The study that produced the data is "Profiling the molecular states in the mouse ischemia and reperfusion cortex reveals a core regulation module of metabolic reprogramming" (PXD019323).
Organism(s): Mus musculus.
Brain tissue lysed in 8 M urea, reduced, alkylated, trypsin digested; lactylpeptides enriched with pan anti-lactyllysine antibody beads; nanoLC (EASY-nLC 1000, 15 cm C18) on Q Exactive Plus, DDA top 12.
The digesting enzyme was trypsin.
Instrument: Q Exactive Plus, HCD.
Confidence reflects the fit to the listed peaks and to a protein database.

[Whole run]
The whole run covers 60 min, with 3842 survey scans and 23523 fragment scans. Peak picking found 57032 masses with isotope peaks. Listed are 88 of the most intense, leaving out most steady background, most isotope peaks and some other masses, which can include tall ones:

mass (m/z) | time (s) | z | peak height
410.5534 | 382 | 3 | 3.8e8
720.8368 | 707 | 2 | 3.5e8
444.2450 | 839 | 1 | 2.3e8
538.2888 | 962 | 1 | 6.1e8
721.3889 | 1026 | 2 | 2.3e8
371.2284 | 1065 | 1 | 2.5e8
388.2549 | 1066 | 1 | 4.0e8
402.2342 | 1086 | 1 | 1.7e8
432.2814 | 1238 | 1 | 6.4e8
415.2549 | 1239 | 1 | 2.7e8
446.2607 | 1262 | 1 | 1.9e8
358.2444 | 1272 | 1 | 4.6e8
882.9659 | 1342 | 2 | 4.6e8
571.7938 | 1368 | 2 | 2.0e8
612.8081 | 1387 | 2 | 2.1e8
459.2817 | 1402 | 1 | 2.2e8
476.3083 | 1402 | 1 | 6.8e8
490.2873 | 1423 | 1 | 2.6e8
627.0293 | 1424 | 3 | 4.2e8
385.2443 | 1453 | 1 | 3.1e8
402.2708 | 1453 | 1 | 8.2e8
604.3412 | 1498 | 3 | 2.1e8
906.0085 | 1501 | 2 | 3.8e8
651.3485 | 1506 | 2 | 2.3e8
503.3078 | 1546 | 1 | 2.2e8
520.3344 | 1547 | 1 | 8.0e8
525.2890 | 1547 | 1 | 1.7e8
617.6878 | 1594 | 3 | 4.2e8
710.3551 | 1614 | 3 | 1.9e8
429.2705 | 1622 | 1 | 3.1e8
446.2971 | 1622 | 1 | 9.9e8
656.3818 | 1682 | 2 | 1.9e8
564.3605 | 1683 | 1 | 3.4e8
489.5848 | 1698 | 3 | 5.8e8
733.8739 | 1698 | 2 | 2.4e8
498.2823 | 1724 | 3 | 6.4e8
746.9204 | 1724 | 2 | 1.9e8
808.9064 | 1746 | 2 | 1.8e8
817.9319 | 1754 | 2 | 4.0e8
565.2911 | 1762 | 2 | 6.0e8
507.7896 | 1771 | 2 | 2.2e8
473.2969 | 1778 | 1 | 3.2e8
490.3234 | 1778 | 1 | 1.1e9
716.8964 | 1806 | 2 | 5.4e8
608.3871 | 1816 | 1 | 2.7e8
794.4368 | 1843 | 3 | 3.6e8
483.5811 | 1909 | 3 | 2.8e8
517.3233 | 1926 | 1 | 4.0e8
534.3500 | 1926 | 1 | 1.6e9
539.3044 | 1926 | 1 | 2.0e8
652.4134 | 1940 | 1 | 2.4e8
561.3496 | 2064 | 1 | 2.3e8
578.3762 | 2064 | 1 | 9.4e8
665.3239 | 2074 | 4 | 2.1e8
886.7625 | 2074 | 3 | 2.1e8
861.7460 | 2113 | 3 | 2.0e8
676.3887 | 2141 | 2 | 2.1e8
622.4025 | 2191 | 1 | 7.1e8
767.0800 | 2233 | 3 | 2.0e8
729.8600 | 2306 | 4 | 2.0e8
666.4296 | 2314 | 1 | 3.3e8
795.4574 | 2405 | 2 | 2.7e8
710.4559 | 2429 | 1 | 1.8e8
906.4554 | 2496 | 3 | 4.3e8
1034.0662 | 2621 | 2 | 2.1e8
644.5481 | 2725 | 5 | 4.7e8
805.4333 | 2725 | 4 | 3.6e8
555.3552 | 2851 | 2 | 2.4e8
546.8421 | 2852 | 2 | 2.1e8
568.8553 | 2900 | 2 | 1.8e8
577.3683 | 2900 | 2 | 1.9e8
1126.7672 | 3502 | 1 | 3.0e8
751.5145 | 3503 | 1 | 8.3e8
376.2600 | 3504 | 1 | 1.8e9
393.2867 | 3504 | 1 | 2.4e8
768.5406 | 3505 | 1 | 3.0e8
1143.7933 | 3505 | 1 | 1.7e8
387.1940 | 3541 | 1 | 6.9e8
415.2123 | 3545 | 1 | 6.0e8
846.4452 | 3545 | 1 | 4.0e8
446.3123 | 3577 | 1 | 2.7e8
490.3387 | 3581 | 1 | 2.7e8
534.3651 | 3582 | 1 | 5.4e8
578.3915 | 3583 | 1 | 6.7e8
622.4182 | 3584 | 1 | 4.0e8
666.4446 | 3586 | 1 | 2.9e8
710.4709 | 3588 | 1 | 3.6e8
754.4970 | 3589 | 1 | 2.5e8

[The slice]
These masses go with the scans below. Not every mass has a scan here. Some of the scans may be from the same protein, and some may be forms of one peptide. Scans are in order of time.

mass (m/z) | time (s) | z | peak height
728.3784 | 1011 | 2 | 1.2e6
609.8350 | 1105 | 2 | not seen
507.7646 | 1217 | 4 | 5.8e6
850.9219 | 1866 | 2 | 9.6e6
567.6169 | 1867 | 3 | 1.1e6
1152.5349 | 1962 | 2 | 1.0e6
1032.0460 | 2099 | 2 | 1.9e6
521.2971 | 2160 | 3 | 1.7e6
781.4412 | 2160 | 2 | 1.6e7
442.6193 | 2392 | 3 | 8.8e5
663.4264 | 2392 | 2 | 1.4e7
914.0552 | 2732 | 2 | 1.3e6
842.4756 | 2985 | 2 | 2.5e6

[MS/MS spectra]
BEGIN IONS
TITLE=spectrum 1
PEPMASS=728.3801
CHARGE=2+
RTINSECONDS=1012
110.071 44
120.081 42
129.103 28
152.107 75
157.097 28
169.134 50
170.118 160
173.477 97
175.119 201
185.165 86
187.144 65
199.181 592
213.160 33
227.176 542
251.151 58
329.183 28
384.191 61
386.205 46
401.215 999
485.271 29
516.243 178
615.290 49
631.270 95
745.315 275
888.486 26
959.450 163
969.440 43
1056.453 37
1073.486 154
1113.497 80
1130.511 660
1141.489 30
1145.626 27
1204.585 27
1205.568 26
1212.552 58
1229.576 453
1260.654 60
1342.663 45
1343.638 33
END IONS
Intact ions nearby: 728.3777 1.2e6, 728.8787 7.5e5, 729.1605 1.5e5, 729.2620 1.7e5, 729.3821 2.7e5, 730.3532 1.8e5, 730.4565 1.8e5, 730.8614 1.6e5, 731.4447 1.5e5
Peak identities:
y1 +R	175.119
y3 +PE	401.215
y4 +D	516.243
y5 +D	631.270
y6 +N	745.315
y7 +K(+86.04)	959.450
y8 +N	1073.486
y9 +G	1130.511
y10 +V	1229.576
y10²⁺	615.290
y11 +L	1342.663
b2 +IL	227.176
y3-NH3	384.191
y8-NH3	1056.453
y10-NH3	1212.552
a2	199.181
int VG-CO	129.103
int VG	157.097
int LV-CO	185.165
int LV	213.160
int NK(+86.04)	329.183
int GNK(+86.04)	386.205
int VGNK(+86.04)	485.271
Likeliest peptide: ILVGNK(+86.04)NDDPER
Assignment confidence: good, 90%

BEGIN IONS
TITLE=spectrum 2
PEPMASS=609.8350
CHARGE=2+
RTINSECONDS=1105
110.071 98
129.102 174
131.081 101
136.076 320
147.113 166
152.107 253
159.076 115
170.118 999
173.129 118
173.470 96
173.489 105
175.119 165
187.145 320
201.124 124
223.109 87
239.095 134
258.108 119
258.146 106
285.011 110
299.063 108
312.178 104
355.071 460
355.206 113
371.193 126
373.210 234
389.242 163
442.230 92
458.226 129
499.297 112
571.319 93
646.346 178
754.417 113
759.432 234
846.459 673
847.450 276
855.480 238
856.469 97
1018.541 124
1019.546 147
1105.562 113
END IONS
Peak identities:
y1 +K	147.113
y3 +LE	389.242
y5 +EQ	646.346
y6 +I	759.432
y7 +S	846.459
b2 +TG	159.076
b3 +K(+86.04)	373.210
y1-H2O	129.102
y2-H2O	258.146
y4-H2O	499.297
b4-H2O	442.230
a2	131.081
int IEQ	371.193
int SIEQ	458.226
Likeliest peptide: TGK(+86.04)SIEQLEK
Assignment confidence: good, 90%

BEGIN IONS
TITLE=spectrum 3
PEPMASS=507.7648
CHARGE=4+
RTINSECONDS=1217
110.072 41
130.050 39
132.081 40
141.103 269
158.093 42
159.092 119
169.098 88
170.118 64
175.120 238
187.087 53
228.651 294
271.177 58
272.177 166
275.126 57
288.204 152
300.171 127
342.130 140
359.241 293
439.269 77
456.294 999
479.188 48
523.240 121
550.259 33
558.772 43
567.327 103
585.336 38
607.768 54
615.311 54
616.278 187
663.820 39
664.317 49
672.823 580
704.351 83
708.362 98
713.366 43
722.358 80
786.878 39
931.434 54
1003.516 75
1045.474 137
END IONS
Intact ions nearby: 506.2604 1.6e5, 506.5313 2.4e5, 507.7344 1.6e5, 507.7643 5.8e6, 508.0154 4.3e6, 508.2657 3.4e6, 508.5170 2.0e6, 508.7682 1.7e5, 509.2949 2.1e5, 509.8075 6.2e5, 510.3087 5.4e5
Peak identities:
y1 +R	175.120
y2 +L	288.204
y3 +A	359.241
y4 +P	456.294
y4²⁺	228.651
y5 +E	585.336
b2 +LW	300.171
b7	1003.516
b9²⁺ +PE	615.311
b10²⁺ +D	672.823
b11²⁺ +V	722.358
b12²⁺ +E	786.878
y1-NH3	158.093
y2-NH3	271.177
y4-NH3	439.269
y5-H2O	567.327
b10-H2O²⁺	663.820
a2	272.177
int PA-CO	141.103
int PA	169.098
int HH	275.126
int PED	342.130
int HPED	479.188
immonium H	110.072
immonium W	159.092
b10-H2O²⁺+i	664.317
Likeliest peptide: LWNTK(+86.04)HHPEDVEPALR
Assignment confidence: fair, 80%

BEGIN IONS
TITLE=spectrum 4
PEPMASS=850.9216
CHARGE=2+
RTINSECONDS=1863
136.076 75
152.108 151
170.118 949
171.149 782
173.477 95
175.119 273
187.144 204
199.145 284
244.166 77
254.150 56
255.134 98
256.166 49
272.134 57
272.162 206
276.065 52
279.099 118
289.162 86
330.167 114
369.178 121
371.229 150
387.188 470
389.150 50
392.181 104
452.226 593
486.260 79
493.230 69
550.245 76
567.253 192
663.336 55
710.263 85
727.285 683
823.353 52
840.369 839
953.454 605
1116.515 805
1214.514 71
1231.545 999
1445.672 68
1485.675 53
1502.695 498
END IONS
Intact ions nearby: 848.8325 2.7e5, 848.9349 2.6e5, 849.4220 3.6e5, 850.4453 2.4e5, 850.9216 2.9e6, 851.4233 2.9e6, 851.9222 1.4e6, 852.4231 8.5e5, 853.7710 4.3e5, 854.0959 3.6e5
Peak identities:
y1 +R	175.119
y2 +N	289.162
y3 +Y	452.226
y4 +D	567.253
y5 +C(+57.02)	727.285
y6 +L	840.369
y7 +L	953.454
y8 +Y	1116.515
y9 +D	1231.545
y10 +K(+86.04)	1445.672
y11 +G	1502.695
b2 +VV	199.145
b3 +G	256.166
y2-NH3	272.134
y5-NH3	710.263
y8-NH3²⁺	550.245
y9-NH3	1214.514
y11-NH3	1485.675
a2	171.149
int GK(+86.04)-CO	244.166
int GK(+86.04)	272.162
int C(+57.02)D	276.065
int DY	279.099
int K(+86.04)D	330.167
int VGK(+86.04)	371.229
int GK(+86.04)D	387.188
int LC(+57.02)D	389.150
int DYL	392.181
int VGK(+86.04)D	486.260
int K(+86.04)DY	493.230
immonium Y	136.076
Likeliest peptide: VVGK(+86.04)DYLLC(+57.02)DYNR
Assignment confidence: good, 90%

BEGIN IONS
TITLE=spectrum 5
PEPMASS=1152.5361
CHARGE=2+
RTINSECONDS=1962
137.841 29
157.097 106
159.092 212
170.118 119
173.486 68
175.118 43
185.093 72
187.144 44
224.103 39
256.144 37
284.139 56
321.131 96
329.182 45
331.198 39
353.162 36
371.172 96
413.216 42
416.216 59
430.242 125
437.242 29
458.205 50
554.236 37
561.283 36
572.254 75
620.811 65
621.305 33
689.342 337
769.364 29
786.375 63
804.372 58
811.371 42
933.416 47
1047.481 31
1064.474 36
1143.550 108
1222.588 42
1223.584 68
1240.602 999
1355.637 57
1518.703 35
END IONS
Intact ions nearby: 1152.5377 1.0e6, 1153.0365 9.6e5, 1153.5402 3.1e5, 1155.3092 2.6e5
Peak identities:
y1 +R	175.118
y4 +PSA	430.242
y5 +M	561.283
y7 +GA	689.342
y8 +D	804.372
y9 +E	933.416
y11 +PL	1143.550
y12 +P	1240.602
y12²⁺	620.811
y13 +D	1355.637
y14 +Y	1518.703
b2 +SP	185.093
b3 +W	371.172
b4 +S	458.205
b5 +N	572.254
b6 +K(+86.04)	786.375
b8 +YD	1064.474
y4-NH3	413.216
y12-H2O	1222.588
y12-NH3	1223.584
b3-H2O	353.162
b5-H2O	554.236
b6-NH3	769.364
a2	157.097
int PW-CO	256.144
int PW	284.139
int NK(+86.04)	329.182
int SNK(+86.04)	416.216
int PPLE	437.242
immonium W	159.092
Likeliest peptide: SPWSNK(+86.04)YDPPLEDGAMPSAR
Assignment confidence: good, 90%

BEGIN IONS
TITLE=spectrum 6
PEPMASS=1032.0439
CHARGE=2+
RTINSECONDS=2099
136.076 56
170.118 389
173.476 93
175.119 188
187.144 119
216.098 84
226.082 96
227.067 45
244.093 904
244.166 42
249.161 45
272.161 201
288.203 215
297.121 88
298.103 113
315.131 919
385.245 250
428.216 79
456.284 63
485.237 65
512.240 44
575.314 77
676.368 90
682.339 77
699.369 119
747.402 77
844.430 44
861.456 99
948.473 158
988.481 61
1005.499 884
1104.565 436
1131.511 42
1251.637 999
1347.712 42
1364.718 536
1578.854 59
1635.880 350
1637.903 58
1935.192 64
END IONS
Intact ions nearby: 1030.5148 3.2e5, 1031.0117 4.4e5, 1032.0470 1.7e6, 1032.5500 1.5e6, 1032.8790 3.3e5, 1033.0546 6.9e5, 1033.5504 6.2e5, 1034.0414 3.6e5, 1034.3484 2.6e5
Peak identities:
y1 +R	175.119
y2 +L	288.203
y5 +GTE	575.314
y6 +T	676.368
y7 +A	747.402
y9 +SN	948.473
y10 +G	1005.499
y11 +V	1104.565
y12 +F	1251.637
y13 +I	1364.718
y14 +K(+86.04)	1578.854
y15 +G	1635.880
b2 +NE	244.093
b3 +A	315.131
b4 +I	428.216
b5 +G	485.237
b6 +K(+86.04)	699.369
y10-NH3	988.481
b2-H2O	226.082
b2-NH3	227.067
b3-H2O	297.121
b3-NH3	298.103
b6-NH3	682.339
a2	216.098
int GK(+86.04)-CO	244.166
int GK(+86.04)	272.161
int IGK(+86.04)	385.245
int AIGK(+86.04)	456.284
Likeliest peptide: NEAIGK(+86.04)IFVGSNATGTELR
Assignment confidence: good, 90%

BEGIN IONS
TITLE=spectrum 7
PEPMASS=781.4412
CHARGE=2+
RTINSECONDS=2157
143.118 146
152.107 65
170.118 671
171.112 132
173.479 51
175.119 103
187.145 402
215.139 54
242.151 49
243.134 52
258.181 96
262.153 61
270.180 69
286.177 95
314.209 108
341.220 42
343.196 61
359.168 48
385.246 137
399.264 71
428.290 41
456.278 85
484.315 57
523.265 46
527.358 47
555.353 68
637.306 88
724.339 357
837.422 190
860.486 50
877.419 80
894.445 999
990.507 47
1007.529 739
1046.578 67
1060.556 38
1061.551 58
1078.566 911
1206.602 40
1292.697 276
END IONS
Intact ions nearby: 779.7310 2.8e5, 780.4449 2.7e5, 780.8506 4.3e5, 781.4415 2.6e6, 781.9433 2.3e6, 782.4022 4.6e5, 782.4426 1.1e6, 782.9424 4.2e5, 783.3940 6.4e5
Peak identities:
y1 +R	175.119
y2 +S	262.153
y4 +FN	523.265
y5 +N	637.306
y6 +S	724.339
y7 +L	837.422
y8 +G	894.445
y9 +L	1007.529
y10 +A	1078.566
y11 +K(+86.04)	1292.697
b2 +GL	171.112
b3 +V	270.180
b4 +K(+86.04)	484.315
b5 +A	555.353
y3-NH3	359.168
y8-NH3	877.419
y9-NH3	990.507
y10-H2O	1060.556
a2	143.118
a5	527.358
int ALG	242.151
int K(+86.04)A-CO	258.181
int K(+86.04)A	286.177
int VK(+86.04)	314.209
int VK(+86.04)A	385.246
int K(+86.04)AL	399.264
Likeliest peptide: GLVK(+86.04)ALGLSNFNSR
Assignment confidence: good, 90%

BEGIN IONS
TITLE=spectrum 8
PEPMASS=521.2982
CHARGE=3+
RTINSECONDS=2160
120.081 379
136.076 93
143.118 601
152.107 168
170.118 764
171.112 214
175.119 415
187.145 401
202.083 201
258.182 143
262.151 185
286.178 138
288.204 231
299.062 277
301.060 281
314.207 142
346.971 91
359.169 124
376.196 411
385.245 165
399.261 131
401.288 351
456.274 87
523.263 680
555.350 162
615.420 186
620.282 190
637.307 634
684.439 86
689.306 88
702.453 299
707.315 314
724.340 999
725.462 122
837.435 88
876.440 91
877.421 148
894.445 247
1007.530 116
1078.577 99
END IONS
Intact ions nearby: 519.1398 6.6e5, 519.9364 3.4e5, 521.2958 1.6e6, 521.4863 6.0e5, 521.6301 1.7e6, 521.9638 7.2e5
The same neutral mass as scan 7, at another charge and at about the same time. The peaks in common include scan 7's y1, y2, y4, y5, y6, y8, y9 and y10.
Peak identities:
y1 +R	175.119
y2 +S	262.151
y3 +N	376.196
y4 +F	523.263
y5 +N	637.307
y6 +S	724.340
y8 +GL	894.445
y9 +L	1007.530
y10 +A	1078.577
b2 +GL	171.112
b5 +VK(+86.04)A	555.350
b7 +LG	725.462
y3-NH3	359.169
y5-NH3	620.282
y6-NH3	707.315
y8-H2O	876.440
y8-NH3	877.421
a2	143.118
int SN	202.083
int K(+86.04)A-CO	258.182
int K(+86.04)A	286.178
int VK(+86.04)	314.207
int VK(+86.04)A	385.245
int K(+86.04)AL	399.261
immonium F	120.081
Likeliest peptide: GLVK(+86.04)ALGLSNFNSR
Assignment confidence: good, 90%

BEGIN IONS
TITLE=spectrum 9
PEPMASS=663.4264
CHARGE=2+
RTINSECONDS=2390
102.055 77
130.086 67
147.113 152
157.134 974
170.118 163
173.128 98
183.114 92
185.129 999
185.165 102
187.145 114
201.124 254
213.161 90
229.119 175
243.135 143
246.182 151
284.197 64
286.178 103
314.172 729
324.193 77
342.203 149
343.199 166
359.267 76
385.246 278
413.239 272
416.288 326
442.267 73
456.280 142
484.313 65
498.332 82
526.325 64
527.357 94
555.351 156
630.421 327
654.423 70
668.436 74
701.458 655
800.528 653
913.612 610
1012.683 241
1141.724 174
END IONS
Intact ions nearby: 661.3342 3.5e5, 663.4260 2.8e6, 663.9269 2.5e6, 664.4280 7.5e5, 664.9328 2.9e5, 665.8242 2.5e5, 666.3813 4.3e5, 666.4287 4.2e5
Peak identities:
y1 +K	147.113
y2 +V	246.182
y3 +L	359.267
y4 +G	416.288
y5 +K(+86.04)	630.421
y6 +A	701.458
y7 +V	800.528
y8 +L	913.612
y9 +V	1012.683
y10 +E	1141.724
b2 +AL	185.129
b3 +E	314.172
b4 +V	413.239
b5 +L	526.325
y1-NH3	130.086
y9-NH3²⁺	498.332
a2	157.134
a3	286.178
a4	385.246
precursor-H2O²⁺	654.423
int VL-CO	185.165
int EV-CO	201.124
int VL	213.161
int EV	229.119
int LE	243.135
int LVA	284.197
int LEV-H2O	324.193
int LEV	342.203
int AK(+86.04)G	343.199
int VAK(+86.04)G	442.267
int AK(+86.04)GL	456.280
int K(+86.04)GLV	484.313
immonium E	102.055
Likeliest peptide: ALEVLVAK(+86.04)GLVK
Assignment confidence: good, 90%

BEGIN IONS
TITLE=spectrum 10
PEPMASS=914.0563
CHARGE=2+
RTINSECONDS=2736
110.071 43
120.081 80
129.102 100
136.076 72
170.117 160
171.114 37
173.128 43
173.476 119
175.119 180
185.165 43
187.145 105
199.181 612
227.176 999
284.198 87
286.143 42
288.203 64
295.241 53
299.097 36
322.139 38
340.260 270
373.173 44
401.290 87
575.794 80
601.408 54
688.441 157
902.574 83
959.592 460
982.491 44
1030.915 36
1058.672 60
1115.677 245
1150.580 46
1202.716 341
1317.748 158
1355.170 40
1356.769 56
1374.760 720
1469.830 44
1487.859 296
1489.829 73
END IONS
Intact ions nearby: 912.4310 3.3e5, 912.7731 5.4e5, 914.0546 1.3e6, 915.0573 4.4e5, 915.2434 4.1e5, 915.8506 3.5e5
Peak identities:
y1 +R	175.119
y2 +L	288.203
y3 +L	401.290
y5 +SL	601.408
y6 +S	688.441
y7 +K(+86.04)	902.574
y8 +G	959.592
y9 +V	1058.672
y10 +G	1115.677
y11 +S	1202.716
y12 +D	1317.748
y13 +G	1374.760
y14 +I	1487.859
b2 +LL	227.176
b3 +I	340.260
y13-H2O	1356.769
y14-H2O	1469.830
a2	199.181
int IG	171.114
int IIG	284.198
int IGD	286.143
int IGDS	373.173
Likeliest peptide: LLIIGDSGVGK(+86.04)SSLLLR
Assignment confidence: good, 90%

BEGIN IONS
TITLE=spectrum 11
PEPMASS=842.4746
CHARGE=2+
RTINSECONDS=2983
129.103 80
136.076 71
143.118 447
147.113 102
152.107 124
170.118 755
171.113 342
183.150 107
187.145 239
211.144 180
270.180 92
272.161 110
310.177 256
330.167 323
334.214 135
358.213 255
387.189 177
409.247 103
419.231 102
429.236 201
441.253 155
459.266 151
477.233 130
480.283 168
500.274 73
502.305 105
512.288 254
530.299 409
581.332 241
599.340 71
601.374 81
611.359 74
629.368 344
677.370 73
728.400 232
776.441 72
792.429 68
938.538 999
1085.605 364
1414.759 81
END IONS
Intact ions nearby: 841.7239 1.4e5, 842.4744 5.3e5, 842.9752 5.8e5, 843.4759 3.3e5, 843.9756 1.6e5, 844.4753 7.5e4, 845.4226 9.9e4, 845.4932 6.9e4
Peak identities:
y1 +K	147.113
y2 +Y	310.177
y3 +V	409.247
y4 +A	480.283
y5 +T	581.332
y6 +F	728.400
y8 +PL	938.538
y9 +F	1085.605
y11 +DK(+86.04)	1414.759
b2 +GL	171.113
b3 +V	270.180
b5 +DK(+86.04)	599.340
y1-H2O	129.103
a2	143.118
int PL-CO	183.150
int PL	211.144
int TAV	272.161
int DK(+86.04)	330.167
int FPL	358.213
int FTAV	419.231
int VDK(+86.04)	429.236
int DK(+86.04)F	477.233
int PLFTA	530.299
int PLFTAV	629.368
immonium Y	136.076
Likeliest peptide: GLVDK(+86.04)FPLFTAVYK
Assignment confidence: good, 90%

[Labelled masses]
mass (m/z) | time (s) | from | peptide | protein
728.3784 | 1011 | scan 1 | ILVGNK(+86.04)NDDPER | Rab35
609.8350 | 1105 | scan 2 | TGK(+86.04)SIEQLEK | Gpd1
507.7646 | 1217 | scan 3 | LWNTK(+86.04)HHPEDVEPALR (uncertain) | Akr1a1, if the peptide is right
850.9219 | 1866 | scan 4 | VVGK(+86.04)DYLLC(+57.02)DYNR | Capzb
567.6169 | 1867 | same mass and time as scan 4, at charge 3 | VVGK(+86.04)DYLLC(+57.02)DYNR | Capzb
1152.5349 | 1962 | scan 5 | SPWSNK(+86.04)YDPPLEDGAMPSAR | Capzb
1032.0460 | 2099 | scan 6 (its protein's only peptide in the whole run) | NEAIGK(+86.04)IFVGSNATGTELR | Syt2 (rests on one peptide)
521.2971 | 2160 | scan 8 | GLVK(+86.04)ALGLSNFNSR | Akr1a1
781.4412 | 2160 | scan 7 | GLVK(+86.04)ALGLSNFNSR | Akr1a1
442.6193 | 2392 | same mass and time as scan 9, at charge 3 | ALEVLVAK(+86.04)GLVK | Akr1a1
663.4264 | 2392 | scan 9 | ALEVLVAK(+86.04)GLVK | Akr1a1
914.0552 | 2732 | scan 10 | LLIIGDSGVGK(+86.04)SSLLLR | Rab35
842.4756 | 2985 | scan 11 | GLVDK(+86.04)FPLFTAVYK | Gpd1

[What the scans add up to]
- Scans 1 and 10: 2 peptides of Ras-related protein Rab-35 (Rab35, Q6PHN9). These scans cover residues 11-27 and 116-127 of its 201 residues.
- Scans 2 and 11: 2 peptides of Glycerol-3-phosphate dehydrogenase [NAD(+)], cytoplasmic (Gpd1, P13707). These scans cover residues 280-289 and 314-327 of its 349 residues.
- Scans 4 and 5: 2 peptides of F-actin-capping protein subunit beta (Capzb, P47757). These scans cover residues 54-66 and 73-92 of its 277 residues.
- Scans 7, 8 and 9: 2 peptides of Aldo-keto reductase family 1 member A1 (Akr1a1, Q9JII6). These scans cover residues 146-167 of its 325 residues. Scan 3 may belong here too.